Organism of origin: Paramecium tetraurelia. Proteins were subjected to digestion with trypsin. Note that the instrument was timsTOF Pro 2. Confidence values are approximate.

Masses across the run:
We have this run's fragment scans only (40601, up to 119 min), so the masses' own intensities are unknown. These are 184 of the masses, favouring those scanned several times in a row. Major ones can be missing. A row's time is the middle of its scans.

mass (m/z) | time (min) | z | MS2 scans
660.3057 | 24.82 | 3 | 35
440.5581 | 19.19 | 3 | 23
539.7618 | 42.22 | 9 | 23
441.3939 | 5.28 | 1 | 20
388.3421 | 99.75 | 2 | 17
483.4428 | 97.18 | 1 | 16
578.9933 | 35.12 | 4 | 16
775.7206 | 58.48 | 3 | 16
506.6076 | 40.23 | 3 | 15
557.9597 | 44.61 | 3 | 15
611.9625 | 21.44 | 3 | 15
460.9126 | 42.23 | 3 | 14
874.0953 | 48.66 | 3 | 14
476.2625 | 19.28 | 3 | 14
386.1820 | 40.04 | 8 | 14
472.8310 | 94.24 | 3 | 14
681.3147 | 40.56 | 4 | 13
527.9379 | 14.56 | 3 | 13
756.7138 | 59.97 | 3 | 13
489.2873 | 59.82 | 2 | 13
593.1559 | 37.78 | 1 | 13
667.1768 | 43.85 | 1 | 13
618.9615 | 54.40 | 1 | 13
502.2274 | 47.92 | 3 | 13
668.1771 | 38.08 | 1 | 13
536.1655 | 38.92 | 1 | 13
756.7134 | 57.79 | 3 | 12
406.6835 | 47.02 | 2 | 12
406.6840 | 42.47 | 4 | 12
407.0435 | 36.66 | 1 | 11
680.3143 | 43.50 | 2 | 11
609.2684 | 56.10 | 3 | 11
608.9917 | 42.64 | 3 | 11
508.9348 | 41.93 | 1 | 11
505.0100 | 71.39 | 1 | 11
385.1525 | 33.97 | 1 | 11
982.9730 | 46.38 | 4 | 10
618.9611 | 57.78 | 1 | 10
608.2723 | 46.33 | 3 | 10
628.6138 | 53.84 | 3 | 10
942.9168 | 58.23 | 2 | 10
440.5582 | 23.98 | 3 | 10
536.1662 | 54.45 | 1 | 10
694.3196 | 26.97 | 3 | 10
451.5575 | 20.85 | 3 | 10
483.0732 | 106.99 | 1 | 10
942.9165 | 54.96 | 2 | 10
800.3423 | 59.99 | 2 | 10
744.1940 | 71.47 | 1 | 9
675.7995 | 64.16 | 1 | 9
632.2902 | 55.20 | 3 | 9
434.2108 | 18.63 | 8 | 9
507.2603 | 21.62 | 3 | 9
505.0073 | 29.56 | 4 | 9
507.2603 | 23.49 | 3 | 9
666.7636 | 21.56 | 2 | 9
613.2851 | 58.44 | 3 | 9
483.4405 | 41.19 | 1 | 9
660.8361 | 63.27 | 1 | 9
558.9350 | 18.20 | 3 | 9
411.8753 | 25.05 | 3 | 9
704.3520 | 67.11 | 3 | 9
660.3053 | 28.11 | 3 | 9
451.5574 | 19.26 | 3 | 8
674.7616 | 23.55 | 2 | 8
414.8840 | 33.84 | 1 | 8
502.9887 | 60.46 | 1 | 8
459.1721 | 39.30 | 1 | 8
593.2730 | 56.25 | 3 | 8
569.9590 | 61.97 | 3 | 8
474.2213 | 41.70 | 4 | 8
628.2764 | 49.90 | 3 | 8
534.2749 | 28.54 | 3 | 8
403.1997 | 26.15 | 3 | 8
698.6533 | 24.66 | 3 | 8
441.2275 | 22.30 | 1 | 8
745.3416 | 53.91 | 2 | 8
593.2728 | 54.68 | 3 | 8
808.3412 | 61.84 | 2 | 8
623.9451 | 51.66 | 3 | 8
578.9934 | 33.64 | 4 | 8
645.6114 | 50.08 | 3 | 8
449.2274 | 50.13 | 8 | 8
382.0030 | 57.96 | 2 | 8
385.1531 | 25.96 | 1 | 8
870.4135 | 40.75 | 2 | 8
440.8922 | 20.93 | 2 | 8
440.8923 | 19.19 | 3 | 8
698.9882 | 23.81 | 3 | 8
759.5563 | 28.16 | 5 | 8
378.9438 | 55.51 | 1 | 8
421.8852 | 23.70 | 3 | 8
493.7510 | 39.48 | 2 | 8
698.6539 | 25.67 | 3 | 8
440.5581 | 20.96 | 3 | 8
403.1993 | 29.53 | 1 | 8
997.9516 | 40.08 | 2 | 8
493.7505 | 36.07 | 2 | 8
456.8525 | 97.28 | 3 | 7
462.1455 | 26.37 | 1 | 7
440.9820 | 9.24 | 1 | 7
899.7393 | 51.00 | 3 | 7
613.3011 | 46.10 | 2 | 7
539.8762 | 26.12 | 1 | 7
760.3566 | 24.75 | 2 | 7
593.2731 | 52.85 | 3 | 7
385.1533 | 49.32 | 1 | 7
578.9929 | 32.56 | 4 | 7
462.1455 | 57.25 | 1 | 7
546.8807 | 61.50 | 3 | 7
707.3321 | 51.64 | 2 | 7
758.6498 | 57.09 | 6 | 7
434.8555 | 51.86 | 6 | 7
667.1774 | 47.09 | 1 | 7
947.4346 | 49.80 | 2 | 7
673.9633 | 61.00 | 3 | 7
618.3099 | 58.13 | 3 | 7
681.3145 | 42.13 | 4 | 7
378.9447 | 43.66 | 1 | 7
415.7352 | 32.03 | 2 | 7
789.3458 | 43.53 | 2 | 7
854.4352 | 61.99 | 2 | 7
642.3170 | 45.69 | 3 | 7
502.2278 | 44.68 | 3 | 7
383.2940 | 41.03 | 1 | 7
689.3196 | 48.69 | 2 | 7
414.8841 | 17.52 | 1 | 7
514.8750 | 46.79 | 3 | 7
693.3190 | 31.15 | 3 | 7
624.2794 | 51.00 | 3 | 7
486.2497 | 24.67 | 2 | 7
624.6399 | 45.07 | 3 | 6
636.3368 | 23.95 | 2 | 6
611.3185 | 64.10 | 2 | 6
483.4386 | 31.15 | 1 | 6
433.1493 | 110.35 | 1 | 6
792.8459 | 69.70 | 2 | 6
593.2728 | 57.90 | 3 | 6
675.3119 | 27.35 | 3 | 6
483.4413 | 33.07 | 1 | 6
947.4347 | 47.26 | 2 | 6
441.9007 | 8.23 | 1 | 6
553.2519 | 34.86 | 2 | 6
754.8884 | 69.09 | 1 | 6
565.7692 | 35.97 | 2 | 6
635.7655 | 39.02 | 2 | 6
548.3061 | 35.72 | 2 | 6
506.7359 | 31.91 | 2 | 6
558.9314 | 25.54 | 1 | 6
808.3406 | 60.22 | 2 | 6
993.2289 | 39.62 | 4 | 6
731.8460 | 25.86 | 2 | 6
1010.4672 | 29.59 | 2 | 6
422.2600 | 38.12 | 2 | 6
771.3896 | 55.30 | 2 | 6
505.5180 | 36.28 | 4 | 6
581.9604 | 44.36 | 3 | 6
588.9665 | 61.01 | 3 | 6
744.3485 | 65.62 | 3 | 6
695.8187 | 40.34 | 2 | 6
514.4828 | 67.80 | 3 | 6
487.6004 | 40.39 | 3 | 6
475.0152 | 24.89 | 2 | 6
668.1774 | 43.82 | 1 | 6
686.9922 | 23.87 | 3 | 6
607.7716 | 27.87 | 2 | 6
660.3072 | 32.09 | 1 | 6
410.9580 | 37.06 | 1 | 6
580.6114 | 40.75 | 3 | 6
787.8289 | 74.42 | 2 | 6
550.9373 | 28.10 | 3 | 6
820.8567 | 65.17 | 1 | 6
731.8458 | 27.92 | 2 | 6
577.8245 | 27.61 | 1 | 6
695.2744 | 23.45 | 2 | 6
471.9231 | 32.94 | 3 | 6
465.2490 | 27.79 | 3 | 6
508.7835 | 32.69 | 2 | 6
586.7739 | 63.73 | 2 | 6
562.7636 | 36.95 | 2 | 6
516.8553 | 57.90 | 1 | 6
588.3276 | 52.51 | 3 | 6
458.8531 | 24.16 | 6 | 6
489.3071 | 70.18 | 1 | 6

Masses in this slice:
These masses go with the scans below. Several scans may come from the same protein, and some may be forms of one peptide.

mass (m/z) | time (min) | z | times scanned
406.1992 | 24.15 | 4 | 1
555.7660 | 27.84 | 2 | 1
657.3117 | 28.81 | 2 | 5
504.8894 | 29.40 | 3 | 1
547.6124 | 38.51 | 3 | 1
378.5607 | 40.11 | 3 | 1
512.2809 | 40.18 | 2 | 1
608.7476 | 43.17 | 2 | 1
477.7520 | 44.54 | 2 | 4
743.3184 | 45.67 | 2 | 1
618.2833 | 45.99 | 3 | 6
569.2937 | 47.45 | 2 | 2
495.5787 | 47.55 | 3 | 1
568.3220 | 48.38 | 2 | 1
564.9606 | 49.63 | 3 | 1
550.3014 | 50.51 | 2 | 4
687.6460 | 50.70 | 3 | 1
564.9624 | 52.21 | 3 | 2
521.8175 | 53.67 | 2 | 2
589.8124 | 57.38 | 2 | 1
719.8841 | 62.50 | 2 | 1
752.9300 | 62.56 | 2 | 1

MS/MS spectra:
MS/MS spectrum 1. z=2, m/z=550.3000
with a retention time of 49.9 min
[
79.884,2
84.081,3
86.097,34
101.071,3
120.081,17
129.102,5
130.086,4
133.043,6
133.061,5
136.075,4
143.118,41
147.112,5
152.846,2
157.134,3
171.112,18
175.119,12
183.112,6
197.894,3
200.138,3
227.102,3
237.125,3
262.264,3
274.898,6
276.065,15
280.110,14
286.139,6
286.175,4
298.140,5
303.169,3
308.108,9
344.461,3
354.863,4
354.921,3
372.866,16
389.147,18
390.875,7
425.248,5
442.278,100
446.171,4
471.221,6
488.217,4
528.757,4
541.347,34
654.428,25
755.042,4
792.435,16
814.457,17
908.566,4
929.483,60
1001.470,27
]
Best hit: AVDC(+57.02)LVPIGR (near certain)
Protein: ATP synthase subunit alpha (GSPATT00039376001, A0DB02)
Ion assignments: 175.119: y1, 442.278: y4, 541.347: y5, 654.428: y6, 814.457: y7, 929.483: y8, 171.112: b2, 286.139: b3, 446.171: b4, 425.248: y4-NH3, 143.118: a2, 276.065: int(DC(+57.02)), 389.147: int(DC(+57.02)L), 488.217: int(VDC(+57.02)L), 86.097: L/I immonium, 133.043: C(cam) immonium

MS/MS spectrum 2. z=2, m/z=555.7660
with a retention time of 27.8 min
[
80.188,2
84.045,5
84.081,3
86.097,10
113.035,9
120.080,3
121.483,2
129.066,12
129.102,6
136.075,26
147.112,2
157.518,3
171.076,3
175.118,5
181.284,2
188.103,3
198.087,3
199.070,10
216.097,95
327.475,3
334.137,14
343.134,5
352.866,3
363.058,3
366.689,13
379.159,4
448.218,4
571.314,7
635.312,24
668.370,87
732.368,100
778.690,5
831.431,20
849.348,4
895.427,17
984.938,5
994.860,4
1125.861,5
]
Best hit: TNYPAM(+15.99)LER (very likely)
Protein: ATP synthase subunit alpha (GSPATT00039376001, A0DB02)
Ion assignments: 175.118: y1, 635.312: y5, 732.368: y6, 366.689: y6++, 895.427: y7, 448.218: y7++, 216.097: b2, 379.159: b3, 571.314: y5-CH4SO, 668.370: y6-CH4SO, 831.431: y7-CH4SO, 198.087: b2-H2O, 199.070: b2-NH3, 188.103: a2, 84.045: E-H2O immonium, 86.097: L/I immonium, 136.075: Y immonium

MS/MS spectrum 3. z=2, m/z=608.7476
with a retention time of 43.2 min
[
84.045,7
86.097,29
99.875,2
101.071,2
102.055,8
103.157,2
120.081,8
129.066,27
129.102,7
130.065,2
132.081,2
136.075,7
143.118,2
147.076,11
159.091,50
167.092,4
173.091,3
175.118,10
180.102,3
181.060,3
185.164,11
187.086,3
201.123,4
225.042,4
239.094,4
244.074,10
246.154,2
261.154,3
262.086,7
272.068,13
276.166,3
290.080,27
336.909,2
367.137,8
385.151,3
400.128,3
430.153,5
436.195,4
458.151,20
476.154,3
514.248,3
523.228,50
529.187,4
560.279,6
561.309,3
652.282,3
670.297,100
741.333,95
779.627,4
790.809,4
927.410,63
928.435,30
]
Best hit: EC(+57.02)WAFSC(+57.02)TR (near certain)
Protein: Tr-type G domain-containing protein (GSPATT00037624001, A0CEH0)
Ion assignments: 175.118: y1, 276.166: y2, 436.195: y3, 523.228: y4, 670.297: y5, 741.333: y6, 927.410: y7, 290.080: b2, 476.154: b3, 652.282: y5-H2O, 272.068: b2-H2O, 458.151: b3-H2O, 529.187: b4-H2O, 102.055: a1, 262.086: a2, 84.045: E-H2O immonium, 120.081: F immonium, 159.091: W immonium

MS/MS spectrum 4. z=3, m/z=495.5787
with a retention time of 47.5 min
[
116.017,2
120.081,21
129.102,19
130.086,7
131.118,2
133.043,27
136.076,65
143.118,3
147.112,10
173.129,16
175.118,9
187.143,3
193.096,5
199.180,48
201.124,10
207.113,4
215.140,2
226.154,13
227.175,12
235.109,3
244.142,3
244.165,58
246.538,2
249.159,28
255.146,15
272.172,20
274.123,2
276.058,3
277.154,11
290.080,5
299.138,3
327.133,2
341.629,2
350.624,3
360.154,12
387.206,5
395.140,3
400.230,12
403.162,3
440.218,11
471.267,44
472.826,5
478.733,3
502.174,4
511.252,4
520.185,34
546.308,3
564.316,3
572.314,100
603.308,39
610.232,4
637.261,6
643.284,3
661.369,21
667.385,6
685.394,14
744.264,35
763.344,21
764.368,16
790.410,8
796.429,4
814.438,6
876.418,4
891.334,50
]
Best hit: LYYAC(+57.02)ELTAQPR (near certain)
Protein: Tr-type G domain-containing protein (GSPATT00037624001, A0CEH0)
Ion assignments: 175.118: y1, 272.172: y2, 400.230: y3, 471.267: y4, 572.314: y5, 685.394: y6, 814.438: y7, 277.154: b2, 440.218: b3, 511.252: b4, 255.146: y2-NH3, 667.385: y6-H2O, 796.429: y7-H2O, 478.733: y8-H2O++, 249.159: a2, 395.140: int(YAC(+57.02)), 403.162: int(C(+57.02)EL), 133.043: C(cam) immonium, 136.076: Y immonium

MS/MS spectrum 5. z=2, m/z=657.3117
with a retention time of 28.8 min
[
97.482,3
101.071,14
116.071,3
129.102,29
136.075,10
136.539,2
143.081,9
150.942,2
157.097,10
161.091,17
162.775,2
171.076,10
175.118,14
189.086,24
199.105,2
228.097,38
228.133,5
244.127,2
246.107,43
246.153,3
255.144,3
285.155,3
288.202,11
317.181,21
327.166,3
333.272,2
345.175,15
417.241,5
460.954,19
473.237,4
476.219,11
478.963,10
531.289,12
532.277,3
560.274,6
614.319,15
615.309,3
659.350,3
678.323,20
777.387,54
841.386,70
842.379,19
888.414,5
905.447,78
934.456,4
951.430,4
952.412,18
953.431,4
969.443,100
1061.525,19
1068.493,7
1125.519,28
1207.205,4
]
Best hit: TSGVQYM(+15.99)NELR (likely); alternatively TSGVQYM(+15.99)NEIR (long shot)
Leucine and isoleucine cannot be told apart here.
Protein: Tr-type G domain-containing protein (GSPATT00037624001, A0CEH0)
Ion assignments (best match): 175.118: y1, 288.202: y2, 417.241: y3, 531.289: y4, 678.323: y5, 841.386: y6, 969.443: y7, 1068.493: y8, 1125.519: y9, 189.086: b2, 246.107: b3, 345.175: b4, 473.237: b5, 614.319: y5-CH4SO, 777.387: y6-CH4SO, 905.447: y7-CH4SO, 951.430: y7-H2O, 952.412: y7-NH3, 476.219: y7-H2O++, 1061.525: y9-CH4SO, 171.076: b2-H2O, 228.097: b3-H2O, 327.166: b4-H2O, 161.091: a2, 317.181: a4, 129.102: int(GV-CO), 157.097: int(GV), 228.133: int(VQ), 244.127: int(SGV), 285.155: int(GVQ), 101.071: Q immonium, 136.075: Y immonium

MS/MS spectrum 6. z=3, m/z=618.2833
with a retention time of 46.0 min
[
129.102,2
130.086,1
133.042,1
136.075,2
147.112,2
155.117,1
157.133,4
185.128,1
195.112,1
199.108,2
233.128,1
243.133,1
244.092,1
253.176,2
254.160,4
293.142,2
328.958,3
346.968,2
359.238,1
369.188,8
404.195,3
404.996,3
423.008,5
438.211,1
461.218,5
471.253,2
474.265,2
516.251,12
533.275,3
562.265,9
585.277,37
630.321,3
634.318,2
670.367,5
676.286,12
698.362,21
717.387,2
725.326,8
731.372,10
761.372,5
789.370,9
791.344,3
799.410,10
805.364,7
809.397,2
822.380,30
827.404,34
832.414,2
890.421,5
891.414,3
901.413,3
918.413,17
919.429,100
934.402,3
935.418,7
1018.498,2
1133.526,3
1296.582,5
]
Best hit: ALNEEYDWDKDDALR (very likely)
Protein: Tr-type G domain-containing protein (GSPATT00037624001, A0CEH0)
Ion assignments: 359.238: y3, 474.265: y4, 717.387: y6, 832.414: y7, 1018.498: y8, 1133.526: y9, 1296.582: y10, 185.128: b2, 157.133: a2, 136.075: Y immonium

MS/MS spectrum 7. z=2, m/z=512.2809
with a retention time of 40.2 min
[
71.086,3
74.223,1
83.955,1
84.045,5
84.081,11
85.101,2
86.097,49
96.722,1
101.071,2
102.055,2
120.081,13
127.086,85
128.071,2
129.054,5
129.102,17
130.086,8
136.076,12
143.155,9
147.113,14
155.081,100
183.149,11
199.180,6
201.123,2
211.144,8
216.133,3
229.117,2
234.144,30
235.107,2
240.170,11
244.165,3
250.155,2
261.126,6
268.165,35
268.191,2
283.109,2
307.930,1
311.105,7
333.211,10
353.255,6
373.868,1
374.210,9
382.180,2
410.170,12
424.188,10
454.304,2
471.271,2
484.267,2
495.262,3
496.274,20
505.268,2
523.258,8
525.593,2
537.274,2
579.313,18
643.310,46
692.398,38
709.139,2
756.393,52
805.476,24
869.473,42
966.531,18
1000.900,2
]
Best hit: GPLIM(+15.99)YVSK (near certain)
Protein: Tr-type G domain-containing protein (GSPATT00037624001, A0CEH0)
Ion assignments: 147.113: y1, 234.144: y2, 333.211: y3, 496.274: y4, 643.310: y5, 756.393: y6, 869.473: y7, 966.531: y8, 155.081: b2, 268.165: b3, 129.102: y1-H2O, 130.086: y1-NH3, 216.133: y2-H2O, 579.313: y5-CH4SO, 692.398: y6-CH4SO, 805.476: y7-CH4SO, 250.155: b3-H2O, 127.086: a2, 240.170: a3, 183.149: int(PL-CO), 211.144: int(PL), 261.126: int(IM(+15.99)), 283.109: int(M(+15.99)Y-CO), 311.105: int(M(+15.99)Y), 374.210: int(LIM(+15.99)), 410.170: int(M(+15.99)YV), 424.188: int(IM(+15.99)Y), 523.258: int(IM(+15.99)YV), 537.274: int(LIM(+15.99)Y), 84.081: K-NH3 immonium, 86.097: L/I immonium, 136.076: Y immonium

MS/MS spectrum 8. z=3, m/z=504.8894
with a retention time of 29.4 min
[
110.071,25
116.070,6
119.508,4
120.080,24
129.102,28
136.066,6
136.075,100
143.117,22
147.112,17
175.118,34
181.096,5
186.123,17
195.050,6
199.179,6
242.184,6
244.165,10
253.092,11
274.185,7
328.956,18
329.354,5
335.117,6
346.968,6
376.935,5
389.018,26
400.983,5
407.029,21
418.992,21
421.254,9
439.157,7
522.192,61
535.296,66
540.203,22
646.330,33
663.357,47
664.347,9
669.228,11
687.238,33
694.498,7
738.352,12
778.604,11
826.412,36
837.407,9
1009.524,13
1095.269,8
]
Best hit: HDGETM(+15.99)YQNFVR (near certain)
Protein: Tr-type G domain-containing protein (GSPATT00037624001, A0CEH0)
Ion assignments: 175.118: y1, 274.185: y2, 421.254: y3, 535.296: y4, 663.357: y5, 826.412: y6, 253.092: b2, 439.157: b4, 540.203: b5, 687.238: b6, 646.330: y5-NH3, 522.192: b5-H2O, 669.228: b6-H2O, 335.117: b6-H2O++, 110.071: H immonium, 120.080: F immonium, 136.075: Y immonium

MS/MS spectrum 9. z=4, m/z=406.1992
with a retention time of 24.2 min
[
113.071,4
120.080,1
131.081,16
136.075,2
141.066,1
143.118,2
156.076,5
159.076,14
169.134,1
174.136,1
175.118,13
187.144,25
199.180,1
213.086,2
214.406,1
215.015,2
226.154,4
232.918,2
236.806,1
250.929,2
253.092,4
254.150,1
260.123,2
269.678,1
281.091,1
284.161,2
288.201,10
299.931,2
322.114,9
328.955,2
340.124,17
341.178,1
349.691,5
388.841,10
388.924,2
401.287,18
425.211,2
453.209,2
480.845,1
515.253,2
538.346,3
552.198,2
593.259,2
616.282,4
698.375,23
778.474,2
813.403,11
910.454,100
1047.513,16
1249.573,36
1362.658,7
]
Best hit: TGTISDHPDC(+57.02)HLIR (near certain)
Protein: Tr-type G domain-containing protein (GSPATT00037624001, A0CEH0)
Ion assignments: 175.118: y1, 288.201: y2, 401.287: y3, 538.346: y4, 269.678: y4++, 698.375: y5, 349.691: y5++, 813.403: y6, 910.454: y7, 1047.513: y8, 1249.573: y10, 1362.658: y11, 159.076: b2, 260.123: b3, 341.178: y5-NH3++, 515.253: y8-H2O++, 616.282: y10-H2O++, 141.066: b2-H2O, 131.081: a2, 213.086: int(PD), 253.092: int(DH), 322.114: int(SDH-H2O), 340.124: int(SDH), 453.209: int(ISDH)

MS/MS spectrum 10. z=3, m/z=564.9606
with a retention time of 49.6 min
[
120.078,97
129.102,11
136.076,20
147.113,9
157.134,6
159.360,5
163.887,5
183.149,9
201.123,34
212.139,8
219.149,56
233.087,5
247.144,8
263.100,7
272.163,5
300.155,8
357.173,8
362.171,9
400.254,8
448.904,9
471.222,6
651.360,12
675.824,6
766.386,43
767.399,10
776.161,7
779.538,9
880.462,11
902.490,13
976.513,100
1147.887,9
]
Best hit: VFDALGNPIDGH(+57.02)GPVK (likely)
Protein: ATP synthase subunit alpha (GSPATT00039376001, A0DB02), if the peptide is right
Ion assignments: 147.113: y1, 400.254: y4, 651.360: y6, 766.386: y7, 976.513: y9, 247.144: b2, 362.171: b3, 675.824: b13++, 129.102: y1-H2O, 219.149: a2, 263.100: int(FD), 300.155: int(DAL), 357.173: int(DALG)

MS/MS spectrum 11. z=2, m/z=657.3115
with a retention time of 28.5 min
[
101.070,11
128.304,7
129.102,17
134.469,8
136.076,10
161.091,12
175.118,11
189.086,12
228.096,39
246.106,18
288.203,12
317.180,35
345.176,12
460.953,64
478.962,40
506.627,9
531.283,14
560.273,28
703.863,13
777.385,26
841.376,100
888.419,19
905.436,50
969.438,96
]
Best hit: TSGVQYM(+15.99)NELR (likely); alternatively TSGVQYM(+15.99)NEIR (long shot)
Leucine and isoleucine cannot be told apart here.
Protein: Tr-type G domain-containing protein (GSPATT00037624001, A0CEH0)
Ion assignments (best match): 175.118: y1, 288.203: y2, 531.283: y4, 841.376: y6, 969.438: y7, 189.086: b2, 246.106: b3, 345.176: b4, 777.385: y6-CH4SO, 905.436: y7-CH4SO, 228.096: b3-H2O, 161.091: a2, 317.180: a4, 101.070: Q immonium, 136.076: Y immonium

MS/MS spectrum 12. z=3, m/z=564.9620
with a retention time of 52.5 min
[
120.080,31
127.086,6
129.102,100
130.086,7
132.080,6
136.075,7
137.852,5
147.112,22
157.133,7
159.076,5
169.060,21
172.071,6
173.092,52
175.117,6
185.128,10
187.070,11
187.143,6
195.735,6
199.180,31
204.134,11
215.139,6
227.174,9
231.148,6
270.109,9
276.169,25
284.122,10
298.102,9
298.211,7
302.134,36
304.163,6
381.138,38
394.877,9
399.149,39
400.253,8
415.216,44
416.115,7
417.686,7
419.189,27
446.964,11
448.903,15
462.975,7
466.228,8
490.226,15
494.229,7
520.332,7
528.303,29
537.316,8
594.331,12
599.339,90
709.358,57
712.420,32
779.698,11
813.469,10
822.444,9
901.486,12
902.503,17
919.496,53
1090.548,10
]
Best hit: (+57.02)-VFDALGNPIDGHGPVK (likely)
Protein: ATP synthase subunit alpha (GSPATT00039376001, A0DB02), if the peptide is right
Ion assignments: 147.112: y1, 400.253: y4, 537.316: y5, 594.331: y6, 709.358: y7, 822.444: y8, 919.496: y9, 1090.548: y11, 304.163: b2, 419.189: b3, 490.226: b4, 130.086: y1-NH3, 901.486: y9-H2O, 129.102: a1, 276.169: a2, 120.080: F immonium

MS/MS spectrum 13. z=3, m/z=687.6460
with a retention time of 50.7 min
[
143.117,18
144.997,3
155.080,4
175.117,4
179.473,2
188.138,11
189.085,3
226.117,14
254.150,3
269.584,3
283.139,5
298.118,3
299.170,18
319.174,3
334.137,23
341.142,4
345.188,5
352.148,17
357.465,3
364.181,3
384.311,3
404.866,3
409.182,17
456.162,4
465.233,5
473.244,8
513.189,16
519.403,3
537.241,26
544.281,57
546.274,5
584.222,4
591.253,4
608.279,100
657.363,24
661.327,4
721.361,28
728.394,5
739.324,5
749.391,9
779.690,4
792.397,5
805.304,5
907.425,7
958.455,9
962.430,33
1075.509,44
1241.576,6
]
Best hit: TSYLYEGPQDDAIAQSM(+15.99)R (near certain)
Protein: Tr-type G domain-containing protein (GSPATT00037624001, A0CEH0)
Ion assignments: 175.117: y1, 409.182: y3, 537.241: y4, 608.279: y5, 721.361: y6, 792.397: y7, 907.425: y8, 189.085: b2, 352.148: b3, 465.233: b4, 345.188: y3-CH4SO, 473.244: y4-CH4SO, 544.281: y5-CH4SO, 591.253: y5-NH3, 657.363: y6-CH4SO, 958.455: y9-CH4SO, 334.137: b3-H2O, 739.324: b6-H2O, 155.080: int(GP), 226.117: int(PQ), 283.139: int(GPQ), 341.142: int(PQD), 364.181: int(SYL)

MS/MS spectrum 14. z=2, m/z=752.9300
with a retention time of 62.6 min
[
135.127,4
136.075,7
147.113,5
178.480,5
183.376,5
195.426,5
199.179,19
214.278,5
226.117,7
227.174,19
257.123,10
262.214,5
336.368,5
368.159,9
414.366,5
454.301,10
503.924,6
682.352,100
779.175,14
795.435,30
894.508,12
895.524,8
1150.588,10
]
Best hit: LLQQQVLPQYFK (very likely)
Protein: HSF-type DNA-binding domain-containing protein (GSPATT00035603001, A0C6Q7)
Ion assignments: 147.113: y1, 682.352: y5, 795.435: y6, 894.508: y7, 227.174: b2, 199.179: a2, 226.117: int(PQ), 257.123: int(QQ), 136.075: Y immonium

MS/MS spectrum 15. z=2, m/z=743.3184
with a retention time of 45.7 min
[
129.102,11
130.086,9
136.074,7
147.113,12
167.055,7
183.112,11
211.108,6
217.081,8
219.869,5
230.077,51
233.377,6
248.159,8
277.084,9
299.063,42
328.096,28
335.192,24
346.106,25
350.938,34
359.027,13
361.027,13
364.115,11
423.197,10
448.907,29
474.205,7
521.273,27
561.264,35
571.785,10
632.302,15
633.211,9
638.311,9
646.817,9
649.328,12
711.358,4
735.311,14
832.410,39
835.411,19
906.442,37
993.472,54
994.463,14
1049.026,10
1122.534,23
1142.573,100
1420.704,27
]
Best hit: ESM(+15.99)ESAWQWSTK (near certain)
Protein: Tr-type G domain-containing protein (GSPATT00037624001, A0CEH0)
Ion assignments: 147.113: y1, 248.159: y2, 335.192: y3, 521.273: y4, 649.328: y5, 835.411: y6, 906.442: y7, 993.472: y8, 1122.534: y9, 217.081: b2, 364.115: b3, 129.102: y1-H2O, 130.086: y1-NH3, 632.302: y5-NH3, 346.106: b3-H2O, 633.211: b6-H2O

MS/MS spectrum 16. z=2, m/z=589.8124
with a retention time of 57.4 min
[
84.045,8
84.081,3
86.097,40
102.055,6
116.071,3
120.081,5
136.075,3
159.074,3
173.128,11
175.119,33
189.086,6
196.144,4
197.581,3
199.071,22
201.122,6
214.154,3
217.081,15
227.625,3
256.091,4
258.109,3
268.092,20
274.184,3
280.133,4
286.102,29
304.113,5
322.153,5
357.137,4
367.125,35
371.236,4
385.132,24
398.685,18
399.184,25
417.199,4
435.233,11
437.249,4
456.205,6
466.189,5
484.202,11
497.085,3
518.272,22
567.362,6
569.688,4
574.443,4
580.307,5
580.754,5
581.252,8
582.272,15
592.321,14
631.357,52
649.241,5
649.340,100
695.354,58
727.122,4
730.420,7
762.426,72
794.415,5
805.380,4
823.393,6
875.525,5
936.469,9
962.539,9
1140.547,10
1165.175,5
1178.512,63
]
Best hit: DTSLIGGNFVR (near certain)
Protein: Uncharacterized protein (GSPATT00038668001, A0CLS6)
Ion assignments: 175.119: y1, 274.184: y2, 592.321: y5, 649.340: y6, 762.426: y7, 962.539: y9, 217.081: b2, 304.113: b3, 417.199: b4, 518.272: y4-NH3, 199.071: b2-H2O, 286.102: b3-H2O, 399.184: b4-H2O, 189.086: a2, 173.128: int(SL-CO), 201.122: int(SL), 86.097: L/I immonium, 120.081: F immonium

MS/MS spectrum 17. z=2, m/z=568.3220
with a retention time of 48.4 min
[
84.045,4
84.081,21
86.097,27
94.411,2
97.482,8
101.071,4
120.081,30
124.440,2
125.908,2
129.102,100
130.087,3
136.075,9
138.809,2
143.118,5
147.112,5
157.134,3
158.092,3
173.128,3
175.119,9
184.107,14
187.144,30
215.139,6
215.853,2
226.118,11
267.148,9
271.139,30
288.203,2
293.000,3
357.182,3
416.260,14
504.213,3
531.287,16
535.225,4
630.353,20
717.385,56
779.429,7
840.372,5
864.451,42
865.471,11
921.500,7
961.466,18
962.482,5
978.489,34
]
Best hit: unknown

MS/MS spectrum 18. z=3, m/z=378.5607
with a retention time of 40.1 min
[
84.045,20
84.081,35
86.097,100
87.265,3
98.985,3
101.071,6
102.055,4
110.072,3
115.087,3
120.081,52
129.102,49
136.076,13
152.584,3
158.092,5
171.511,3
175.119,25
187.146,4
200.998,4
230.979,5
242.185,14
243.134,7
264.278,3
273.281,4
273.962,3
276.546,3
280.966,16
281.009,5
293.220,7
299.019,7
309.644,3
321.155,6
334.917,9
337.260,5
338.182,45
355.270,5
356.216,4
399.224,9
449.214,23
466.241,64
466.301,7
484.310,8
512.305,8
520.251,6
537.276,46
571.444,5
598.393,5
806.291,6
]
Best hit: LKLELAQYR (near certain)
Protein: ATP synthase subunit alpha (GSPATT00039376001, A0DB02)
Ion assignments: 175.119: y1, 338.182: y2, 466.241: y3, 537.276: y4, 242.185: b2, 355.270: b3, 484.310: b4, 158.092: y1-NH3, 321.155: y2-NH3, 449.214: y3-NH3, 520.251: y4-NH3, 337.260: b3-H2O, 466.301: b4-H2O, 243.134: int(LE), 356.216: int(LEL), 84.045: E-H2O immonium, 84.081: K-NH3 immonium, 86.097: L/I immonium, 101.071: Q immonium, 102.055: E immonium, 136.076: Y immonium

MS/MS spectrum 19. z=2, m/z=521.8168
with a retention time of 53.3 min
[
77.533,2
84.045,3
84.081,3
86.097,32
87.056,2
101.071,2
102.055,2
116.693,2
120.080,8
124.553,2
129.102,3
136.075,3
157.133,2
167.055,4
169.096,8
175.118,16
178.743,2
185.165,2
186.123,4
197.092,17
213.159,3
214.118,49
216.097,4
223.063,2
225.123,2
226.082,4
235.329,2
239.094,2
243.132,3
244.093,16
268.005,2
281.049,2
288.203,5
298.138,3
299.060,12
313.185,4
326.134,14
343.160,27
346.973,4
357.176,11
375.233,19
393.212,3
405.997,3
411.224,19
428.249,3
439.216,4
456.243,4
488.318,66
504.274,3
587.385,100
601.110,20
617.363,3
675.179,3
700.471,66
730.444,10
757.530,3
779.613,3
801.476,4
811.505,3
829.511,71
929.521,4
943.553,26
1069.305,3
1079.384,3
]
Best hit: VNELVLSIR (near certain)
Protein: a variant or close relative of Tr-type G domain-containing protein (GSPATT00037624001, A0CEH0)
Ion assignments: 175.118: y1, 288.203: y2, 375.233: y3, 488.318: y4, 587.385: y5, 700.471: y6, 829.511: y7, 943.553: y8, 214.118: b2, 343.160: b3, 456.243: b4, 811.505: y7-H2O, 197.092: b2-NH3, 326.134: b3-NH3, 439.216: b4-NH3, 186.123: a2, 428.249: a4, 185.165: int(LV-CO), 213.159: int(LV), 216.097: int(NE-CO), 225.123: int(EL-H2O), 226.082: int(NE-H2O), 243.132: int(EL), 244.093: int(NE), 357.176: int(NEL), 84.045: E-H2O immonium, 86.097: L/I immonium, 87.056: N immonium, 102.055: E immonium

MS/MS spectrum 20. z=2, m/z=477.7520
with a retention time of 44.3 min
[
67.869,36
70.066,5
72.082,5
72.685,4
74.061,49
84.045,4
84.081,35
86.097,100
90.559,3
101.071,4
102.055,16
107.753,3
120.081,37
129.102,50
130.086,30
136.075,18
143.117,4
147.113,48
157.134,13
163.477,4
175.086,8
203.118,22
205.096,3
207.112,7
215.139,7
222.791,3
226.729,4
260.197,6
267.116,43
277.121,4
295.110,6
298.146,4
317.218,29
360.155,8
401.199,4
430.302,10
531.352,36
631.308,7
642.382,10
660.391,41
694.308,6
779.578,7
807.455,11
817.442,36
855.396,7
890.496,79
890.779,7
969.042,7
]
Best hit: M(+15.99)FETLGLK (near certain)
Protein: Tr-type G domain-containing protein (GSPATT00037624001, A0CEH0)
Ion assignments: 147.113: y1, 260.197: y2, 317.218: y3, 430.302: y4, 531.352: y5, 660.391: y6, 807.455: y7, 295.110: b2, 129.102: y1-H2O, 130.086: y1-NH3, 642.382: y6-H2O, 360.155: b3-CH4SO, 631.308: b6-CH4SO, 267.116: a2, 215.139: int(TL), 401.199: int(ETLG), 74.061: T immonium, 84.045: E-H2O immonium, 84.081: K-NH3 immonium, 86.097: L/I immonium, 102.055: E immonium, 120.081: F immonium

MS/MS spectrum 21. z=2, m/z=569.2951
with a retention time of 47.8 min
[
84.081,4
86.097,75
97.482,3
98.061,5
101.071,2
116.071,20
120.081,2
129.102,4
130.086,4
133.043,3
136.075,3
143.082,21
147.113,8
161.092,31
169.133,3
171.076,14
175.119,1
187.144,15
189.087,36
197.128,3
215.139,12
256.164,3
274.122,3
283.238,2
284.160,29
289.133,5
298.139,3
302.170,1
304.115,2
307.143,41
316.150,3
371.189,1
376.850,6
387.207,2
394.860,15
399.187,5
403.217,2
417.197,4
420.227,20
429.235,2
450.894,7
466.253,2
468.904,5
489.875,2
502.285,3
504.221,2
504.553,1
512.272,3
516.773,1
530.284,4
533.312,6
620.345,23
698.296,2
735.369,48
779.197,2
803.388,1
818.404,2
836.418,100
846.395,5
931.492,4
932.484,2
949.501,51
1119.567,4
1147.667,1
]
Best hit: STLTDSLLC(+57.02)K (near certain)
Protein: Tr-type G domain-containing protein (GSPATT00037624001, A0CEH0)
Ion assignments: 147.113: y1, 307.143: y2, 420.227: y3, 533.312: y4, 620.345: y5, 735.369: y6, 836.418: y7, 949.501: y8, 189.087: b2, 302.170: b3, 403.217: b4, 129.102: y1-H2O, 130.086: y1-NH3, 289.133: y2-H2O, 818.404: y7-H2O, 931.492: y8-H2O, 932.484: y8-NH3, 466.253: y8-H2O++, 516.773: y9-H2O++, 171.076: b2-H2O, 284.160: b3-H2O, 161.092: a2, 187.144: int(TL-CO), 197.128: int(TL-H2O), 215.139: int(TL), 274.122: int(LC(+57.02)), 298.139: int(DSL-H2O), 304.115: int(TDS), 316.150: int(DSL), 387.207: int(LLC(+57.02)), 417.197: int(LTDS), 429.235: int(DSLL), 84.081: K-NH3 immonium, 86.097: L/I immonium, 133.043: C(cam) immonium

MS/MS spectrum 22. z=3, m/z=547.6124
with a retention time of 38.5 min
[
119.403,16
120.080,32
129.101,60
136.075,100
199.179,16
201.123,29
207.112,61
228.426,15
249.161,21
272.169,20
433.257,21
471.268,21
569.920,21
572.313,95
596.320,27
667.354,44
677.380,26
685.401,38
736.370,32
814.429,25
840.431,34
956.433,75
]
Against scan 4, this peptide measures about 156.10 Da heavier. Recurring here: scan 4's y2, y4, y5 and y6. Shifted by that mass: that scan's b2 to 433.257 (b3 here), b3 to 596.320 (b4 here), b4 to 667.354 (b5 here).
Best hit: RLYYAC(+57.02)ELTAQPR (near certain)
Protein: Tr-type G domain-containing protein (GSPATT00037624001, A0CEH0)
Ion assignments: 272.169: y2, 471.268: y4, 572.313: y5, 685.401: y6, 433.257: b3, 596.320: b4, 667.354: b5, 956.433: b7, 136.075: Y immonium

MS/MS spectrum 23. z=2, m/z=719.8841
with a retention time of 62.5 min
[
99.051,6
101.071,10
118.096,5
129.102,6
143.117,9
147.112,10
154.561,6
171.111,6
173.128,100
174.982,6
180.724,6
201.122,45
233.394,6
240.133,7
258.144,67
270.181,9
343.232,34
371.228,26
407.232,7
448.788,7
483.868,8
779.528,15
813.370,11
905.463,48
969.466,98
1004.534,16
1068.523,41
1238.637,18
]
Best hit: TVGLVGVDQYLM(+15.99)K (near certain)
Protein: Tr-type G domain-containing protein (GSPATT00037624001, A0CEH0)
Ion assignments: 147.112: y1, 407.232: y3, 813.370: y6, 969.466: y8, 1068.523: y9, 1238.637: y11, 201.122: b2, 258.144: b3, 371.228: b4, 129.102: y1-H2O, 905.463: y8-CH4SO, 1004.534: y9-CH4SO, 240.133: b3-H2O, 173.128: a2, 343.232: a4, 143.117: int(GL-CO), 171.111: int(GL), 270.181: int(VGL), 101.071: Q immonium

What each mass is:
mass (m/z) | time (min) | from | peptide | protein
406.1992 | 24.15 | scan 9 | TGTISDHPDC(+57.02)HLIR | Tr-type G domain-containing protein (A0CEH0)
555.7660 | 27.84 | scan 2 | TNYPAM(+15.99)LER | ATP synthase subunit alpha (A0DB02)
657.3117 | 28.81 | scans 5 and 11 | TSGVQYM(+15.99)NELR (I or L uncertain) | Tr-type G domain-containing protein (A0CEH0)
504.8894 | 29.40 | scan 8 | HDGETM(+15.99)YQNFVR | Tr-type G domain-containing protein (A0CEH0)
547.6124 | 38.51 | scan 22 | RLYYAC(+57.02)ELTAQPR | Tr-type G domain-containing protein (A0CEH0)
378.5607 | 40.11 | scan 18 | LKLELAQYR | ATP synthase subunit alpha (A0DB02)
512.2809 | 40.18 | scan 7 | GPLIM(+15.99)YVSK | Tr-type G domain-containing protein (A0CEH0)
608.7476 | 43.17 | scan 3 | EC(+57.02)WAFSC(+57.02)TR | Tr-type G domain-containing protein (A0CEH0)
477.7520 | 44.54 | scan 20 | M(+15.99)FETLGLK | Tr-type G domain-containing protein (A0CEH0)
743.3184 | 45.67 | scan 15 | ESM(+15.99)ESAWQWSTK | Tr-type G domain-containing protein (A0CEH0)
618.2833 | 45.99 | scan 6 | ALNEEYDWDKDDALR | Tr-type G domain-containing protein (A0CEH0)
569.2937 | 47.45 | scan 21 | STLTDSLLC(+57.02)K | Tr-type G domain-containing protein (A0CEH0)
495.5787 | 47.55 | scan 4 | LYYAC(+57.02)ELTAQPR | Tr-type G domain-containing protein (A0CEH0)
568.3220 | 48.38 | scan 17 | unknown | -
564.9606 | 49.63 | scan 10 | VFDALGNPIDGH(+57.02)GPVK (uncertain) | ATP synthase subunit alpha (A0DB02), if the peptide is right
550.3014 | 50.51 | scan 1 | AVDC(+57.02)LVPIGR | ATP synthase subunit alpha (A0DB02)
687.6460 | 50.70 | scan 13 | TSYLYEGPQDDAIAQSM(+15.99)R | Tr-type G domain-containing protein (A0CEH0)
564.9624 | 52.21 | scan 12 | (+57.02)-VFDALGNPIDGHGPVK (uncertain) | ATP synthase subunit alpha (A0DB02), if the peptide is right
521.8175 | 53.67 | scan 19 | VNELVLSIR | a variant or close relative of Tr-type G domain-containing protein (A0CEH0)
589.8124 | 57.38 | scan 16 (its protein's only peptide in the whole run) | DTSLIGGNFVR | Uncharacterized protein (A0CLS6) (rests on one peptide)
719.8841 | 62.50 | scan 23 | TVGLVGVDQYLM(+15.99)K | Tr-type G domain-containing protein (A0CEH0)
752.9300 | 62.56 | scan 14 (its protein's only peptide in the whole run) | LLQQQVLPQYFK | HSF-type DNA-binding domain-containing protein (A0C6Q7) (rests on one peptide)

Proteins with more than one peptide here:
- Scans 1, 2 and 18: 3 peptides of ATP synthase subunit alpha (GSPATT00039376001, A0DB02). These scans cover residues 174-183, 412-420 and 496-504 of its 536 residues. Scans 10 and 12 may belong here too.
- Scans 3, 4, 5, 6, 7, 8, 9, 11, 13, 15, 19, 20, 21, 22 and 23: 14 peptides of Tr-type G domain-containing protein (GSPATT00037624001, A0CEH0) or of its close relatives.